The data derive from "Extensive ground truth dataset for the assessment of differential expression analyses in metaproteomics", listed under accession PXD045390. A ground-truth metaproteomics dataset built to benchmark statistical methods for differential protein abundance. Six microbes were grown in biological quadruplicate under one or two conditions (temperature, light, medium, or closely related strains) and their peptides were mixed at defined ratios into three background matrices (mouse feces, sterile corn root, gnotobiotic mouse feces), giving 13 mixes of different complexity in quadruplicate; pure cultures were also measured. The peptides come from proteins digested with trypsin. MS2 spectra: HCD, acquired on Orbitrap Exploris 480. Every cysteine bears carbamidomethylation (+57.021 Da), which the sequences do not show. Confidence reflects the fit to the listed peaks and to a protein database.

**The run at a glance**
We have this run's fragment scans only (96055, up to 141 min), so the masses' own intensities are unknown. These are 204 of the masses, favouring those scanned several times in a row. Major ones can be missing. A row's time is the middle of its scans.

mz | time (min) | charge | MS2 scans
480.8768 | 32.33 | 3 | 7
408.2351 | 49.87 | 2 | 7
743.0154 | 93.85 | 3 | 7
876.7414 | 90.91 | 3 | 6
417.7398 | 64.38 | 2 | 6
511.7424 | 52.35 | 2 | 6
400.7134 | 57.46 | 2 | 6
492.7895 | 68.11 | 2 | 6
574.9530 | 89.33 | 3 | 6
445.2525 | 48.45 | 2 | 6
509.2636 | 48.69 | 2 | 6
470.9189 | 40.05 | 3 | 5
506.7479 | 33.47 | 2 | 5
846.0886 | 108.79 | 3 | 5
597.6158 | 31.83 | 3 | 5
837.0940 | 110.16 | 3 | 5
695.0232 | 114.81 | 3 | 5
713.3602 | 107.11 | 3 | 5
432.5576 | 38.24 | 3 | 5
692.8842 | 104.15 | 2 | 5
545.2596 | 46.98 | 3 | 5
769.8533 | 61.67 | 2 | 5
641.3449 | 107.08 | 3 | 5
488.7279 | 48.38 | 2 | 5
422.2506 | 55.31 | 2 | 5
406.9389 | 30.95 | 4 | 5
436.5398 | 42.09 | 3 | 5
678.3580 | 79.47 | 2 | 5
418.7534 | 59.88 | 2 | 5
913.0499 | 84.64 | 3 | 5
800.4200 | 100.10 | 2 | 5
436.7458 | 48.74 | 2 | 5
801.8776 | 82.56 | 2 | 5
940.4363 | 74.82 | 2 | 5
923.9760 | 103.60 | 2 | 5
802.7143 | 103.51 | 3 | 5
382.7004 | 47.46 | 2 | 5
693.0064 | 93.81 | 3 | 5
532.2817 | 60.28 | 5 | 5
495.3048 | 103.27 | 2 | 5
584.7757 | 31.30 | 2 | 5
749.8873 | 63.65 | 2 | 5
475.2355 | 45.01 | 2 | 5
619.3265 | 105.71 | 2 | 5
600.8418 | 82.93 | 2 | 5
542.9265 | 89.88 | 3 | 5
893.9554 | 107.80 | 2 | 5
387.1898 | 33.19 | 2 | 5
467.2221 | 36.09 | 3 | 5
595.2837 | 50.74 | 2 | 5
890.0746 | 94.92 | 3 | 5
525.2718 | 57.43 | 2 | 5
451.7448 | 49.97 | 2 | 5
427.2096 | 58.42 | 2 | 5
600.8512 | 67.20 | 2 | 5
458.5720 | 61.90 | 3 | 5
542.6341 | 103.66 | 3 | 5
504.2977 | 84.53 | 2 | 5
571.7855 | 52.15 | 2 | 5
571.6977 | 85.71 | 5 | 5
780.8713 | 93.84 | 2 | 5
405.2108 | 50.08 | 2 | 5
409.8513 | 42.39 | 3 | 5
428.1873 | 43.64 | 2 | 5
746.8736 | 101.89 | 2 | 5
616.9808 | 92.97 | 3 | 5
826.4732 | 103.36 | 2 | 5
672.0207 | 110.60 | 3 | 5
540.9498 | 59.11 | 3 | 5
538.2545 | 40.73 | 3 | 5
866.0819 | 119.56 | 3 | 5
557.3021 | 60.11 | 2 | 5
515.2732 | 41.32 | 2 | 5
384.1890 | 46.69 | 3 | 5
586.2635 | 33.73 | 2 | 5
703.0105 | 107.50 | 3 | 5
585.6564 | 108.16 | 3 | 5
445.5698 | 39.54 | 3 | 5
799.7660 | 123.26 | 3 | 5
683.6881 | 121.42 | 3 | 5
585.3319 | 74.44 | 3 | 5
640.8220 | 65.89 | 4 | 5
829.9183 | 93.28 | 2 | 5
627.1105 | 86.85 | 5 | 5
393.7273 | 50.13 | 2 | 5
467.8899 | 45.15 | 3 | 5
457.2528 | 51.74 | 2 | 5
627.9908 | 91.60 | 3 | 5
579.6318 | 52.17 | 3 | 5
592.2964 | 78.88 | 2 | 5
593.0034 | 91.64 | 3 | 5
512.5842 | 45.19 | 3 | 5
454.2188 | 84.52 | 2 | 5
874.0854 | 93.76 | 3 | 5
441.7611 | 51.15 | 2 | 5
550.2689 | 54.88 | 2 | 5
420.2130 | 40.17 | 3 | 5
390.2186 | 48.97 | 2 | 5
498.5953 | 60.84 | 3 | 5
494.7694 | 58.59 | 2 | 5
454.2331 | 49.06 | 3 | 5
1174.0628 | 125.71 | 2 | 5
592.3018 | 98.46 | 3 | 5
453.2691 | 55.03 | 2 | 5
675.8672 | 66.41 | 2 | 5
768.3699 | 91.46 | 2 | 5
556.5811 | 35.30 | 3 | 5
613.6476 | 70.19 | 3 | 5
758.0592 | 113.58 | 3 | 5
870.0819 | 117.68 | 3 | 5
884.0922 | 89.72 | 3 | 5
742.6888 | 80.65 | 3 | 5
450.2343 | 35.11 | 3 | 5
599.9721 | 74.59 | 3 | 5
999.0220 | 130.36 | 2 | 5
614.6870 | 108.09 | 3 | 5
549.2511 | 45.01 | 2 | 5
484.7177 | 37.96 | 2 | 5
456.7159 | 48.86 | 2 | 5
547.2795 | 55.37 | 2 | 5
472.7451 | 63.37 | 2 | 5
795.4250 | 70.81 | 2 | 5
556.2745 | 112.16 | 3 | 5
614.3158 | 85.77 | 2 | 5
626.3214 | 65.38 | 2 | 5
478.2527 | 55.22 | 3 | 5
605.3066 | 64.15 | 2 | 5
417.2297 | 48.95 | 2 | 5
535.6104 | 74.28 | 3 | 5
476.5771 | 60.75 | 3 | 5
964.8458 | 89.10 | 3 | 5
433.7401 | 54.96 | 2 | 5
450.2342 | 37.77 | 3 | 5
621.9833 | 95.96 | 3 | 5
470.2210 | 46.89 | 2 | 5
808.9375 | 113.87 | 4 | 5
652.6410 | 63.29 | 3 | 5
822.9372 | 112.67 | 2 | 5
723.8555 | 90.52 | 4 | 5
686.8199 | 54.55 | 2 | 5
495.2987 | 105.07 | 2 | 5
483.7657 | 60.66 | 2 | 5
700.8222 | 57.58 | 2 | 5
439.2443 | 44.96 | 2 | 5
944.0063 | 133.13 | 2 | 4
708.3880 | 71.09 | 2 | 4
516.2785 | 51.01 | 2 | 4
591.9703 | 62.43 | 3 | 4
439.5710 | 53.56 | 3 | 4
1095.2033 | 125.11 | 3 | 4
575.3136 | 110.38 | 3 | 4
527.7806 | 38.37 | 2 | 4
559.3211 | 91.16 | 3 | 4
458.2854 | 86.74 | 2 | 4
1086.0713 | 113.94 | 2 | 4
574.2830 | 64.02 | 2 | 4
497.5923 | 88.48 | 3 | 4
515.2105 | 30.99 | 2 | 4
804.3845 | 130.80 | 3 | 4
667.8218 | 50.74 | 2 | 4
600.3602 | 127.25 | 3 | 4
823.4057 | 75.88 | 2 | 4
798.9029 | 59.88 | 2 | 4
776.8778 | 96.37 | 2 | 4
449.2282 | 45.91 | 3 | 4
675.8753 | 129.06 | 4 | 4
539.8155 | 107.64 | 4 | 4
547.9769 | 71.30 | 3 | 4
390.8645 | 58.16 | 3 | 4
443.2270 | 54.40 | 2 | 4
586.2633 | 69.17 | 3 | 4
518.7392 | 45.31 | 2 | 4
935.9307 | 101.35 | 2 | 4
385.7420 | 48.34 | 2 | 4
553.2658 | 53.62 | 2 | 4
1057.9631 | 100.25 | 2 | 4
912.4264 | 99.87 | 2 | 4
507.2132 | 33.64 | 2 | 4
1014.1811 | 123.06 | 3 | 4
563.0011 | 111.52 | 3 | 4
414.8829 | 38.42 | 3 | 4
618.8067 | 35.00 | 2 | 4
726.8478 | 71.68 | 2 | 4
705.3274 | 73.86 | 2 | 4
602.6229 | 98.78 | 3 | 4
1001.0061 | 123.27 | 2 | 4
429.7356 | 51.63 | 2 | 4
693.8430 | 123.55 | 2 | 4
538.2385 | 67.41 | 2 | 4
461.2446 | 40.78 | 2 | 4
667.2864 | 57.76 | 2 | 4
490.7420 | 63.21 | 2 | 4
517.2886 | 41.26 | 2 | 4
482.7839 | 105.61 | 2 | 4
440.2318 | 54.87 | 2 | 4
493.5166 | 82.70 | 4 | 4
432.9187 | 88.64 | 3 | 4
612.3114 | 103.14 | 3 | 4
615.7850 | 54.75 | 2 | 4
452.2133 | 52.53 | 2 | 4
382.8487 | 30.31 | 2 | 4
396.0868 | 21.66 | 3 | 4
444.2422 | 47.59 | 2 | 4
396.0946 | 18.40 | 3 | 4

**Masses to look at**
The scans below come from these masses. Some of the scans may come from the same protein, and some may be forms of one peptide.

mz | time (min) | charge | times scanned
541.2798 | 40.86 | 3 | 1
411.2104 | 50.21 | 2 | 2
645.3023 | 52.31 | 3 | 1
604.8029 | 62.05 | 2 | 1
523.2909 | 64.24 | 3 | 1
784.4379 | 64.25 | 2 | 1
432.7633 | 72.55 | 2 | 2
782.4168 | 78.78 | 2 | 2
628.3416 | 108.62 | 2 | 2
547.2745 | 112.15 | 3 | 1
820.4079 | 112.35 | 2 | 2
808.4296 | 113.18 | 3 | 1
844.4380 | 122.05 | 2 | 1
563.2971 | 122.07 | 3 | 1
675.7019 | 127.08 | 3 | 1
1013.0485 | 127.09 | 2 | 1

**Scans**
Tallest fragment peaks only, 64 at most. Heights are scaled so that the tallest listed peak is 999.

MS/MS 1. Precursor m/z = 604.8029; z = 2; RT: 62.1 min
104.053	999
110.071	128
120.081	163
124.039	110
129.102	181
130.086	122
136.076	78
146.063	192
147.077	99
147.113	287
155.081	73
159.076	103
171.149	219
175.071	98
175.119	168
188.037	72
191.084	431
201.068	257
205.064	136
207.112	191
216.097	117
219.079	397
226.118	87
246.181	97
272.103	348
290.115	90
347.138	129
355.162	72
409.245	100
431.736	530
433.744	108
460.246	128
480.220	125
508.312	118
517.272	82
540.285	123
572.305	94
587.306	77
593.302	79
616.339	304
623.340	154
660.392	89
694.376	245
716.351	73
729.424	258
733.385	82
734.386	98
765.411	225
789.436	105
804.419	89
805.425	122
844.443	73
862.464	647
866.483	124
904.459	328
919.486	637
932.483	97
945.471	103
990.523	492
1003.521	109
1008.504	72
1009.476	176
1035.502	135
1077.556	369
Hits:
* MSAGPAADVYVK (99%)
Protein: Peptide chain release factor 1 (prfA, Q1MBB2, Rhizobium johnstonii)
Fragment annotation:
104.053 M immonium
129.102 y1-H2O
130.086 y1-NH3
136.076 Y immonium
147.113 y1
155.081 int GP
159.076 int SA
191.084 a2
201.068 b2-H2O
216.097 int SAG
219.079 b2
226.118 int AGP
246.181 y2
272.103 b3-H2O
290.115 b3
347.138 b4
355.162 int PAAD
409.245 y3
431.736 y8(2+)
460.246 y9(2+)
508.312 y4
623.340 y5
694.376 y6
765.411 y7
862.464 y8
919.486 y9
990.523 y10
1077.556 y11
Probably mixed in: SSMDETEALVK (2+, m/z 605.28): b2 175.071, y6 660.392, y7 789.436, y8 904.459, y9 1035.502

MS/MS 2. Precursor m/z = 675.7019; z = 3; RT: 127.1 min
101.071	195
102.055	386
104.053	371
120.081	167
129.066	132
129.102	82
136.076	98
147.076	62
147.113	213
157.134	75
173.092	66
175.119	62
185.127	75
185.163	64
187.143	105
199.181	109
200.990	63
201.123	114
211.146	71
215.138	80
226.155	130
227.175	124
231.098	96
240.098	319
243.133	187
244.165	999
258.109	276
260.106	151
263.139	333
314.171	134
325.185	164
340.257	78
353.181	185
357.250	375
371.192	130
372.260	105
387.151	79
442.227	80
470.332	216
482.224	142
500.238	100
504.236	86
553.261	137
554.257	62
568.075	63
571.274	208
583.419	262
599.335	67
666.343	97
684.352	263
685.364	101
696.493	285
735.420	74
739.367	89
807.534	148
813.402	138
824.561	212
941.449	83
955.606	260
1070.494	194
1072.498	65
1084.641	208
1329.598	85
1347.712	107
Hits:
* EQIEALEQEMQILLLPK (99%)
Protein: Peptide chain release factor 1 (prfA, Q1MBB2, Rhizobium johnstonii)
Fragment annotation:
101.071 Q immonium
102.055 a1
104.053 M immonium
129.102 y1-H2O
147.113 y1
157.134 int AL-CO
185.127 int AL
199.181 int IL-CO
211.146 int LP
215.138 int IE-CO
226.155 y2-H2O
227.175 int IL
240.098 b2-H2O
243.133 int IE
244.165 y2
258.109 b2
260.106 int MQ
314.171 int IEA
340.257 int ILL
353.181 b3-H2O
357.250 y3
371.192 b3
387.151 int EQE
442.227 int QIEA
470.332 y4
482.224 b4-H2O
500.238 b4
553.261 b5-H2O
571.274 b5
583.419 y5
666.343 b6-H2O
684.352 b6
696.493 y6
807.534 y7-NH3
813.402 b7
824.561 y7
941.449 b8
955.606 y8
1070.494 b9
1084.641 y9
1329.598 b11

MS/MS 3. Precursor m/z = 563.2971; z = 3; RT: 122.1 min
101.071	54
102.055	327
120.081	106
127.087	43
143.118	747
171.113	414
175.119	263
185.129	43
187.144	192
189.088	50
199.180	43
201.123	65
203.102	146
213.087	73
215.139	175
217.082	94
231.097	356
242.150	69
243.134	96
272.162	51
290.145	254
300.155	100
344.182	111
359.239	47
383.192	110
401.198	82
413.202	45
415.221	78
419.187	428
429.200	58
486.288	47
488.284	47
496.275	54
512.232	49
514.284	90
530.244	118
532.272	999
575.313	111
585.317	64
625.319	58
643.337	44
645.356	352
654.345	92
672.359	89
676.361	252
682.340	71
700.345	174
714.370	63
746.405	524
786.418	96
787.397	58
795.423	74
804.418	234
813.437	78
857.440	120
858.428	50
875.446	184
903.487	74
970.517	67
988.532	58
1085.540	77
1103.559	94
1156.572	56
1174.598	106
Hits:
* AVTELADLETLLEDR (99%)
Protein: Peptide chain release factor 1 (prfA, Q1MBB2, Rhizobium johnstonii)
Fragment annotation:
102.055 E immonium
143.118 a2
171.113 b2
175.119 y1
185.129 int LA
187.144 int TL-CO
201.123 int VT
203.102 int TE-CO
213.087 int TE-H2O
215.139 int TL
231.097 int TE
243.134 int EL
272.162 b3
290.145 y2
300.155 int LAD
344.182 int TEL
383.192 b4-H2O
401.198 b4
415.221 int TELA
419.187 y3
429.200 int ELAD
486.288 a5
496.275 b5-H2O
514.284 b5
532.272 y4
585.317 b6
645.356 y5
682.340 b7-H2O
700.345 b7
746.405 y6
795.423 b8-H2O
813.437 b8
857.440 y7-H2O
858.428 y7-NH3
875.446 y7
970.517 y8-H2O
988.532 y8
1085.540 y9-H2O
1103.559 y9
1156.572 y10-H2O
1174.598 y10
Probably mixed in: TDTLLGALVQTSEALR (3+, m/z 563.31): b2 217.082, y3 359.239, y4 488.284, y5 575.313, b7 672.359, y6 676.361, y7 804.418, y8 903.487

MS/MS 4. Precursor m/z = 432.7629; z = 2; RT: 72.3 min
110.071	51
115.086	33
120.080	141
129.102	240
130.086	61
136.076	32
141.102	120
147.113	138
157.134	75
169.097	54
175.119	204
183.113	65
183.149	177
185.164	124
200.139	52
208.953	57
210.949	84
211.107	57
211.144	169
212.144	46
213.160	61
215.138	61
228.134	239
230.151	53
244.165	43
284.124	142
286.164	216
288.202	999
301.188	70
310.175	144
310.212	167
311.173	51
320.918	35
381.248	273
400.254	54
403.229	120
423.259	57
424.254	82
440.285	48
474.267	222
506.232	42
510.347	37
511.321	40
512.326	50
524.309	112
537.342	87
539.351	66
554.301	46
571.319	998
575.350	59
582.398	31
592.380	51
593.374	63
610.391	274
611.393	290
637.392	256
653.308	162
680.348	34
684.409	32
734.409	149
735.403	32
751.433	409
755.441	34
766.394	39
Hits:
* INLTLYK (99%)
Protein: Peptide chain release factor 1 (prfA, Q1MBB2, Rhizobium johnstonii)
Fragment annotation:
129.102 y1-H2O
130.086 y1-NH3
136.076 Y immonium
147.113 y1
200.139 a2
211.107 b2-NH3
228.134 b2
310.175 y2
423.259 y3
524.309 y4
537.342 b5-H2O
637.392 y5
734.409 y6-NH3
751.433 y6
Probably mixed in: TKPIVAIPADIR (3+, m/z 431.93): y1 175.119, b2 230.151, y2 288.202, y3 403.229, b4 440.285, y4 474.267, b5 539.351, y5 571.319, b6 610.391, y7 755.441

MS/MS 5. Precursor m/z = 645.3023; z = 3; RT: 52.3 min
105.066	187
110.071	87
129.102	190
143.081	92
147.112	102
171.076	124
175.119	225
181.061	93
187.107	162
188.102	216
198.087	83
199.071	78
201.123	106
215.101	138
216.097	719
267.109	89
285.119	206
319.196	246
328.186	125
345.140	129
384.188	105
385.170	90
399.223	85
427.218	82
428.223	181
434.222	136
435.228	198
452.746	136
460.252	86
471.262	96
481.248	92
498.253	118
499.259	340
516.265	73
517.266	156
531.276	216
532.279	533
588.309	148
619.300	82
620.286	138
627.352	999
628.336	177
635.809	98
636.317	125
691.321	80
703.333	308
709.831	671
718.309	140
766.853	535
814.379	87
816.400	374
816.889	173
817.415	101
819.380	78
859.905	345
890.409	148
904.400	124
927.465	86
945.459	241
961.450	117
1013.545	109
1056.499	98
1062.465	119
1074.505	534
Hits:
* NTSVNPACADGFRPSNAR (90%)
Protein: Lipoprotein (BMW22_09590, A0A1L3Z899, Rhizobium leguminosarum)
Fragment annotation:
175.119 y1
188.102 a2
198.087 b2-H2O
199.071 b2-NH3
216.097 b2
285.119 b3-H2O
384.188 b4-H2O
385.170 b4-NH3
452.746 y8(2+)
709.831 y13(2+)
766.853 y14(2+)
816.400 y15(2+)
859.905 y16(2+)
Probably mixed in: SQEELDQGLDR (2+, m/z 645.30): b3 345.140, y4 460.252, y5 588.309, y6 703.333, y8 945.459, y9 1074.505

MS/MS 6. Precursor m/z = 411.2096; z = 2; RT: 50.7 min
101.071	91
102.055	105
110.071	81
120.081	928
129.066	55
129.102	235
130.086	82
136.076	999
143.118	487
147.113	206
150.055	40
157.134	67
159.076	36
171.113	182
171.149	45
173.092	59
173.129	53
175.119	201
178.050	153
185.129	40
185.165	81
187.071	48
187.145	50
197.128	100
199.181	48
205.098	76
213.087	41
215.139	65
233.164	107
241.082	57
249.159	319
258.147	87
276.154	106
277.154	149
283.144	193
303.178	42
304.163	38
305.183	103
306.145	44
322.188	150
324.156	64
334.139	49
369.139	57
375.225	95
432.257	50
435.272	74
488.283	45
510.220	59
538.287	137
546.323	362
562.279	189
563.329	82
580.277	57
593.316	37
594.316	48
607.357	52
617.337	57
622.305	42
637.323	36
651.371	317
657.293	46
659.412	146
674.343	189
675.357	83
Hits:
* FGEIEAR (95%)
Protein: Peptide chain release factor 1 (prfA, Q1MBB2, Rhizobium johnstonii)
Fragment annotation:
102.055 E immonium
120.081 F immonium
175.119 y1
205.098 b2
306.145 a3
334.139 b3
488.283 y4
617.337 y5
674.343 y6

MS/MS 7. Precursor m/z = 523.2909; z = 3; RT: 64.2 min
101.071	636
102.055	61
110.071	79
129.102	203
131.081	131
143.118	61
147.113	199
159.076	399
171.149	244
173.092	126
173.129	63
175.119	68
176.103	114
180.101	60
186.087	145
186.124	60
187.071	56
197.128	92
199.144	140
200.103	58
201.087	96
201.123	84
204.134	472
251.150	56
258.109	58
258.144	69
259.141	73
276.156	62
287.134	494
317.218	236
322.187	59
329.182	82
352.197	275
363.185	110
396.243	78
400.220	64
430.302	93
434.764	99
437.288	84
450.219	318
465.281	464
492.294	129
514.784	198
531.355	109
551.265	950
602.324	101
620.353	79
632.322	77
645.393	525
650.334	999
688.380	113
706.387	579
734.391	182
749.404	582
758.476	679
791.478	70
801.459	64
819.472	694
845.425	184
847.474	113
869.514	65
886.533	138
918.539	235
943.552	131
Hits:
* ITHLPSGIVVTSSEK (90%)
Protein: Peptide chain release factor 1 (prfA, Q1MBB2, Rhizobium johnstonii)
Fragment annotation:
102.055 E immonium
110.071 H immonium
129.102 y1-H2O
147.113 y1
171.149 int VV-CO
173.092 y3-H2O(2+)
173.129 int VT-CO
197.128 b2-H2O
199.144 int VV
201.123 int VT
251.150 int HL
258.144 y2-H2O
276.156 y2
352.197 b3
363.185 y3
437.288 a4
450.219 y4
465.281 b4
551.265 y5
632.322 y6-H2O
650.334 y6
688.380 b7-H2O
706.387 b7
749.404 y7
791.478 a8
801.459 b8-H2O
819.472 b8
918.539 b9
Probably mixed in: TGQINTLLGK (2+, m/z 522.81): b2 159.076, y2 204.134, b3 287.134, y3 317.218, b4 400.220, y4 430.302, y6 645.393, y7 758.476, y8 886.533, y9 943.552

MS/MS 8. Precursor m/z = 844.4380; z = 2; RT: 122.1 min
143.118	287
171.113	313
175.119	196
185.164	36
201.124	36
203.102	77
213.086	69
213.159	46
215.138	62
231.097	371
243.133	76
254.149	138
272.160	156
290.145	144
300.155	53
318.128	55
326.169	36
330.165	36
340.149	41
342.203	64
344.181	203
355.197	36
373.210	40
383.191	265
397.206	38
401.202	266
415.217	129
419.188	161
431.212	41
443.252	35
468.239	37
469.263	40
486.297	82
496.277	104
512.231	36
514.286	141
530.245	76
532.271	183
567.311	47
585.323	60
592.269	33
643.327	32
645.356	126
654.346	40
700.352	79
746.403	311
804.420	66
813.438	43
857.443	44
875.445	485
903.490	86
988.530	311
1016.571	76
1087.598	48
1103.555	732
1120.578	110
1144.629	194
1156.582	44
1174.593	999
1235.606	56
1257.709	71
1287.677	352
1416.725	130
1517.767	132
Same neutral mass as scan 3, in a different charge state and at about the same time. The peaks in common include scan 3's y3, y4, y5, y6, y7, y8, y9 and y10.
Hits:
* AVTELADLETLLEDR (99%)
Protein: Peptide chain release factor 1 (prfA, Q1MBB2, Rhizobium johnstonii)
Fragment annotation:
143.118 a2
171.113 b2
175.119 y1
201.124 int VT
203.102 int TE-CO
213.086 int TE-H2O
215.138 int TL
231.097 int TE
243.133 int EL
254.149 b3-H2O
272.160 b3
290.145 y2
300.155 int LAD
326.169 int TEL-H2O
330.165 int VTE
344.181 int TEL
373.210 a4
383.191 b4-H2O
401.202 b4
415.217 int TELA
419.188 y3
443.252 int VTEL
496.277 b5-H2O
514.286 b5
532.271 y4
567.311 b6-H2O
585.323 b6
645.356 y5
700.352 b7
746.403 y6
813.438 b8
857.443 y7-H2O
875.445 y7
988.530 y8
1103.555 y9
1156.582 y10-H2O
1174.593 y10
1287.677 y11
1416.725 y12
1517.767 y13

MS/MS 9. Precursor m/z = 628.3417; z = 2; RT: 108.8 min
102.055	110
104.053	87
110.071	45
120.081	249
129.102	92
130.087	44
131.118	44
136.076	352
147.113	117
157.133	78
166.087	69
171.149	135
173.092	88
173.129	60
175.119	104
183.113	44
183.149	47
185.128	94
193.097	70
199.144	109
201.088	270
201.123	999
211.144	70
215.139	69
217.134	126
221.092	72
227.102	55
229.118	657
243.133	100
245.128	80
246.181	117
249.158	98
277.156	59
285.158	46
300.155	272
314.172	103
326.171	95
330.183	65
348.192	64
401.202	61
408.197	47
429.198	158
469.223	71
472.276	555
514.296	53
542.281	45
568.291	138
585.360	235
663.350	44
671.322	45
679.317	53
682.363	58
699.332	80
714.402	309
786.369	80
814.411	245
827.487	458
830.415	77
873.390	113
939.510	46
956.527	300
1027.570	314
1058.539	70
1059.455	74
Hits:
* DLAELELPEVK (99%)
Protein: Peptide chain release factor 1 (prfA, Q1MBB2, Rhizobium johnstonii)
Fragment annotation:
102.055 E immonium
129.102 y1-H2O
130.087 y1-NH3
147.113 y1
157.133 int LA-CO
173.092 int AE-CO
183.149 int LP-CO
185.128 int LA
201.088 int AE
201.123 a2
211.144 int LP
215.139 int EL-CO
227.102 int PE
229.118 b2
243.133 int EL
246.181 y2
300.155 b3
314.172 int LAE
326.171 int PEV
401.202 a4
429.198 b4
472.276 y4
542.281 b5
585.360 y5
671.322 b6
714.402 y6
827.487 y7
939.510 y8-NH3
956.527 y8
1027.570 y9
Probably mixed in: LYAAPFYGESSMVMYR (3+, m/z 628.96): y1 175.119, b2 277.156, b3 348.192, y3 469.223, y4 568.291, b6 663.350, y5 699.332, y7 873.390, y9 1059.455

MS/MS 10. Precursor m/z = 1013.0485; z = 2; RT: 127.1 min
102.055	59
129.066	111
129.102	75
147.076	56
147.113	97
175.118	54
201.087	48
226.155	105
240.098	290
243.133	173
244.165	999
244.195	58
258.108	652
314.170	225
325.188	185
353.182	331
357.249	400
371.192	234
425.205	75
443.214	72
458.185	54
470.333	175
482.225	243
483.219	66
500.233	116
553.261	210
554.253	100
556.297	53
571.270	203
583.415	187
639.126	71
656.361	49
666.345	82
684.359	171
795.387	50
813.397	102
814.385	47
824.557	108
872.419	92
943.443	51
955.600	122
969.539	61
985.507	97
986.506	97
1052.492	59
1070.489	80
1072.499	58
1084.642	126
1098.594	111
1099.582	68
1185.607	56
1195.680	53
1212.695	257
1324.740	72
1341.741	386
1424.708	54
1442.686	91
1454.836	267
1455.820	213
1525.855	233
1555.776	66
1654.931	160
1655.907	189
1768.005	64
Same neutral mass as scan 2, in a different charge state and at about the same time. Recurring here: scan 2's y1, y2, y3, y4, y5, y7, y8 and y9.
Hits:
* EQIEALEQEMQILLLPK (99%)
Protein: Peptide chain release factor 1 (prfA, Q1MBB2, Rhizobium johnstonii)
Fragment annotation:
102.055 a1
129.102 y1-H2O
147.113 y1
201.087 int EA
226.155 y2-H2O
240.098 b2-H2O
243.133 int IE
244.165 y2
258.108 b2
314.170 int IEA
353.182 b3-H2O
357.249 y3
371.192 b3
443.214 int EALE
470.333 y4
482.225 b4-H2O
500.233 b4
553.261 b5-H2O
571.270 b5
583.415 y5
656.361 a6
666.345 b6-H2O
684.359 b6
795.387 b7-H2O
813.397 b7
824.557 y7
955.600 y8
1052.492 b9-H2O
1070.489 b9
1084.642 y9
1195.680 y10-NH3
1212.695 y10
1341.741 y11
1442.686 b12
1454.836 y12
1525.855 y13
1555.776 b13
1768.005 y15

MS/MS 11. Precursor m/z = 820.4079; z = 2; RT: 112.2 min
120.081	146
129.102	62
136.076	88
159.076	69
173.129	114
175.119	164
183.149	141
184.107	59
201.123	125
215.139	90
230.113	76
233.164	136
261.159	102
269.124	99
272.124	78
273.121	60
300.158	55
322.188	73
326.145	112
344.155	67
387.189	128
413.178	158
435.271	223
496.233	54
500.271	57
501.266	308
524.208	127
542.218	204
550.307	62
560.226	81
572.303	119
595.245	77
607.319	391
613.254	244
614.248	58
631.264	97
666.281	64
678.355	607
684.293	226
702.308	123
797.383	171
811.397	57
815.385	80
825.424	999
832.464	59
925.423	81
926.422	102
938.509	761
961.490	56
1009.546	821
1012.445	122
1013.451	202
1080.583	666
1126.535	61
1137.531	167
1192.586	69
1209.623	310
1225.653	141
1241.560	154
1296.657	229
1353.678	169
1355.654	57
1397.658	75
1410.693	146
Hits:
* AGTGGSEAALFAGDLFR (99%)
Protein: Peptide chain release factor 1 (prfA, Q1MBB2, Rhizobium johnstonii)
Fragment annotation:
120.081 F immonium
159.076 int GT
175.119 y1
230.113 b3
233.164 int LF-CO
261.159 int LF
269.124 b4-H2O
272.124 int EAA
273.121 int GTGG
322.188 y2
326.145 b5-H2O
344.155 b5
413.178 b6-H2O
435.271 y3
542.218 b7-H2O
560.226 b7
607.319 y5
613.254 b8-H2O
631.264 b8
678.355 y6
684.293 b9-H2O
702.308 b9
797.383 b10-H2O
811.397 precursor-H2O(2+)
815.385 b10
825.424 y7
938.509 y8
1009.546 y9
1080.583 y10
1209.623 y11
1296.657 y12
1353.678 y13
1410.693 y14

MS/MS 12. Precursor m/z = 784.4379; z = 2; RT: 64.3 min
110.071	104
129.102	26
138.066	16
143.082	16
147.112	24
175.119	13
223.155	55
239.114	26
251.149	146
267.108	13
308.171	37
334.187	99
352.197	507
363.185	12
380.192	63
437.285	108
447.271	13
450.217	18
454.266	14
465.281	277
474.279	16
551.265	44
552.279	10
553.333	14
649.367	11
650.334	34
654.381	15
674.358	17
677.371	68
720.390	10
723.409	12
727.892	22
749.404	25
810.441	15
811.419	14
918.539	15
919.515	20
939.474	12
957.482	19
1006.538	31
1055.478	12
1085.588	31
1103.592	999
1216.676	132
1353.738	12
Same neutral mass as scan 7, in a different charge state and at about the same time. Shared peaks include scan 7's b4, b9, y1, y3, y4, y5, y6 and y7.
Hits:
* ITHLPSGIVVTSSEK (99%)
Protein: Peptide chain release factor 1 (prfA, Q1MBB2, Rhizobium johnstonii)
Fragment annotation:
110.071 H immonium
129.102 y1-H2O
147.112 y1
223.155 int HL-CO
239.114 int TH
251.149 int HL
334.187 b3-H2O
352.197 b3
363.185 y3
437.285 a4
447.271 b4-H2O
450.217 y4
454.266 int PSGIV
465.281 b4
551.265 y5
553.333 int PSGIVV
649.367 b6
650.334 y6
677.371 y13(2+)
727.892 y14(2+)
749.404 y7
918.539 b9
919.515 y9
1006.538 y10
1085.588 y11-H2O
1103.592 y11
1216.676 y12
1353.738 y13

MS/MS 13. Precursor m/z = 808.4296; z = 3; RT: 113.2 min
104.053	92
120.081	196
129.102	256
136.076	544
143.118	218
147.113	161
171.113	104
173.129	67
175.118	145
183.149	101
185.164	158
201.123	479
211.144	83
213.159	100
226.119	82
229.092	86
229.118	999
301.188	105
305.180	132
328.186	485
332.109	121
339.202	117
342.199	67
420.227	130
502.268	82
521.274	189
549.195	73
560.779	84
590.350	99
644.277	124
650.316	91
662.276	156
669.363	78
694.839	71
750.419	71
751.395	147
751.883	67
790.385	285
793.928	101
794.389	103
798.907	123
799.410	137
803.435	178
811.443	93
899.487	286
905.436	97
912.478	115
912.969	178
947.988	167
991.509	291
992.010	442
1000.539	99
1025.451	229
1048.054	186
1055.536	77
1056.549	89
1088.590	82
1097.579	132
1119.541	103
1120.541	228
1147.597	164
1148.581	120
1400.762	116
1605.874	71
Hits:
* VEVLSASEGEAGGYKEIIATITGK with an M+1 precursor (90%)
Protein: Peptide chain release factor 1 (prfA, Q1MBB2, Rhizobium johnstonii)
Fragment annotation:
129.102 y1-H2O
136.076 Y immonium
147.113 y1
201.123 a2
229.118 b2
305.180 y3
328.186 b3
342.199 int EVL
590.350 y6
912.478 y18(2+)
947.988 y19(2+)
991.509 y20(2+)
992.010 y20(2+) M+1
1048.054 y21(2+)
1088.590 y22-H2O(2+)
1097.579 y22(2+)

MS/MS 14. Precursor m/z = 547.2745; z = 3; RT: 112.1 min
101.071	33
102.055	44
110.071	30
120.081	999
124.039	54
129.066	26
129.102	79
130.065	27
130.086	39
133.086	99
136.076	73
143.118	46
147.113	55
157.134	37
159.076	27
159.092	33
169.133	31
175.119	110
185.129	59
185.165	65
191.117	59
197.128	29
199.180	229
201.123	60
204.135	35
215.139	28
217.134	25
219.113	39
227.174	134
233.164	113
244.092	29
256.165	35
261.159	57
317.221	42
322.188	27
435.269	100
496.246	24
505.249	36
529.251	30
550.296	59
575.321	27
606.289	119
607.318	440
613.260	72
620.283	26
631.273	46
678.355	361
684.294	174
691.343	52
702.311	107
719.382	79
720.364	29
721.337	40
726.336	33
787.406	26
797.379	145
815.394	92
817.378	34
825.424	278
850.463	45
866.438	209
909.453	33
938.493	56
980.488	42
The same neutral mass as scan 11, at another charge and at about the same time. Recurring here: scan 11's b10, y1, y2, y3, y5, y6, y7 and y8.
Hits:
* AGTGGSEAALFAGDLFR (99%)
Protein: Peptide chain release factor 1 (prfA, Q1MBB2, Rhizobium johnstonii)
Fragment annotation:
101.071 a2
102.055 E immonium
120.081 F immonium
129.066 b2
157.134 int AL-CO
159.076 int GT
175.119 y1
185.129 int AL
191.117 int FA-CO
219.113 int FA
233.164 int LF-CO
244.092 int AGD
256.165 int AAL
261.159 int LF
322.188 y2
435.269 y3
550.296 y4
607.318 y5
613.260 b8-H2O
631.273 b8
678.355 y6
684.294 b9-H2O
702.311 b9
797.379 b10-H2O
815.394 b10
825.424 y7
938.493 y8

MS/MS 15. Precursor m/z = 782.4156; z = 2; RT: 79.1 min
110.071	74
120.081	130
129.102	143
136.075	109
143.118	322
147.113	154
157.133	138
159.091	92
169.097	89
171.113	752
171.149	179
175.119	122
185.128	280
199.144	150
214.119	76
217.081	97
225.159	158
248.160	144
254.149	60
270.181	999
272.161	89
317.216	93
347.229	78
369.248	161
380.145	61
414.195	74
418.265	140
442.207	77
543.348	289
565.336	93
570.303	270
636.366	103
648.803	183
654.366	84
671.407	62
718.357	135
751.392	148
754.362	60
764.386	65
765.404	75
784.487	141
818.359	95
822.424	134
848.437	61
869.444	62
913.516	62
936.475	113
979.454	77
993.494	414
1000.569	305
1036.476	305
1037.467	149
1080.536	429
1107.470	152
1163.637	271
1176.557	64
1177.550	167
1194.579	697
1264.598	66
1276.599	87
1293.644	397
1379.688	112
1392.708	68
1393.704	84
Hits:
* LASEYSELQPVVTK (99%)
Protein: Peptide chain release factor 1 (prfA, Q1MBB2, Rhizobium johnstonii)
Fragment annotation:
129.102 y1-H2O
136.075 Y immonium
147.113 y1
157.133 a2
185.128 b2
248.160 y2
254.149 b3-H2O
272.161 b3
347.229 y3
380.145 int SEY
543.348 y5
671.407 y6
784.487 y7
1000.569 y9
1163.637 y10
1379.688 y12

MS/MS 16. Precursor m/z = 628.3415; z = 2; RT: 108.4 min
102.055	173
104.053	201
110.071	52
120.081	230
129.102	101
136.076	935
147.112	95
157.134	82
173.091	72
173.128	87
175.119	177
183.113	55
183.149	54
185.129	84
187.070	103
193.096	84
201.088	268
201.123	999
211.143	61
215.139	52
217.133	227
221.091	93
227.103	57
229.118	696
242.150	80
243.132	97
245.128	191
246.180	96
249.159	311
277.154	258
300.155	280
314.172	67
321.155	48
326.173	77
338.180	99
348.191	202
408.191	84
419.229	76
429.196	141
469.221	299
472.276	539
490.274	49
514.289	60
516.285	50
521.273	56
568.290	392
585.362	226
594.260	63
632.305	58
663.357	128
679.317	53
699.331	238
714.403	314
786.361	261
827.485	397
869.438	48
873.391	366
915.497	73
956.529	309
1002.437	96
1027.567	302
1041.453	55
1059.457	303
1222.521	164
The same precursor as scan 9 and at about the same time. Shared peaks include scan 9's y1, y2, y4, y5, y6, y7, y8 and y9.
Hits:
* DLAELELPEVK (99%)
Protein: Peptide chain release factor 1 (prfA, Q1MBB2, Rhizobium johnstonii)
Fragment annotation:
102.055 E immonium
129.102 y1-H2O
147.112 y1
201.123 a2
229.118 b2
246.180 y2
300.155 b3
314.172 int LAE
326.173 int PEV
429.196 b4
472.276 y4
514.289 y9(2+)
585.362 y5
714.403 y6
827.485 y7
956.529 y8
1027.567 y9
Probably mixed in: LYAAPFYGESSMVMYR (3+, m/z 628.96): y1 175.119, b2 277.154, y2 338.180, b3 348.191, b4 419.229, y3 469.221, b5 516.285, y4 568.290, y5 699.331, y6 786.361, y7 873.391, y8 1002.437, y9 1059.457, y10 1222.521

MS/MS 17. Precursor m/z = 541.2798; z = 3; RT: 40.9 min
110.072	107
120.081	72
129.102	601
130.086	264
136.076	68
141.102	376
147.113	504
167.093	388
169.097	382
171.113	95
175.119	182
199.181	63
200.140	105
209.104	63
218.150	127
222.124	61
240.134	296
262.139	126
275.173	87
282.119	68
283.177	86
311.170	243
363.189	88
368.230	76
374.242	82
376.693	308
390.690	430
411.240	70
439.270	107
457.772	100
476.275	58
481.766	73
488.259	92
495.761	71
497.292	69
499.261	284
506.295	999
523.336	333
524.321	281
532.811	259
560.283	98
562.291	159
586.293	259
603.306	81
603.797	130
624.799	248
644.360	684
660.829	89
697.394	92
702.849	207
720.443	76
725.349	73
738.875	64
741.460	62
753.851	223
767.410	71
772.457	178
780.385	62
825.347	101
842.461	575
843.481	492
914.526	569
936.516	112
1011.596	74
Hits: unknown

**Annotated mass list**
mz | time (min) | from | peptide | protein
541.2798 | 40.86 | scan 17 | unknown | -
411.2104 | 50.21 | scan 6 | FGEIEAR | prfA
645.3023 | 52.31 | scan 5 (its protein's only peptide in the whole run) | NTSVNPACADGFRPSNAR | Lipoprotein (A0A1L3Z899) (rests on one peptide)
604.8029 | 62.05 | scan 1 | MSAGPAADVYVK | prfA
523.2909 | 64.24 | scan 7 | ITHLPSGIVVTSSEK | prfA
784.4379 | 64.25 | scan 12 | ITHLPSGIVVTSSEK | prfA
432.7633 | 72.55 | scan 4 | INLTLYK | prfA
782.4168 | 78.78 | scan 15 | LASEYSELQPVVTK | prfA
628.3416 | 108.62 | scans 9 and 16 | DLAELELPEVK | prfA
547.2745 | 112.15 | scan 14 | AGTGGSEAALFAGDLFR | prfA
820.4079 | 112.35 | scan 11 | AGTGGSEAALFAGDLFR | prfA
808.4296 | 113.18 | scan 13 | VEVLSASEGEAGGYKEIIATITGK with an M+1 precursor | prfA
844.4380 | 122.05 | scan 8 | AVTELADLETLLEDR | prfA
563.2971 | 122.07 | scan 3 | AVTELADLETLLEDR | prfA
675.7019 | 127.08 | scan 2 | EQIEALEQEMQILLLPK | prfA
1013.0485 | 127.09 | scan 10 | EQIEALEQEMQILLLPK | prfA

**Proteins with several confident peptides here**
- Scans 1, 2, 3, 4, 6, 7, 8, 9, 10, 11, 12, 13, 14, 15 and 16: 10 peptides of Peptide chain release factor 1 (prfA, Q1MBB2, Rhizobium johnstonii). These scans cover residues 16-48, 55-69, 77-104, 118-134, 147-170, 246-260 and 321-327 of its 359 residues.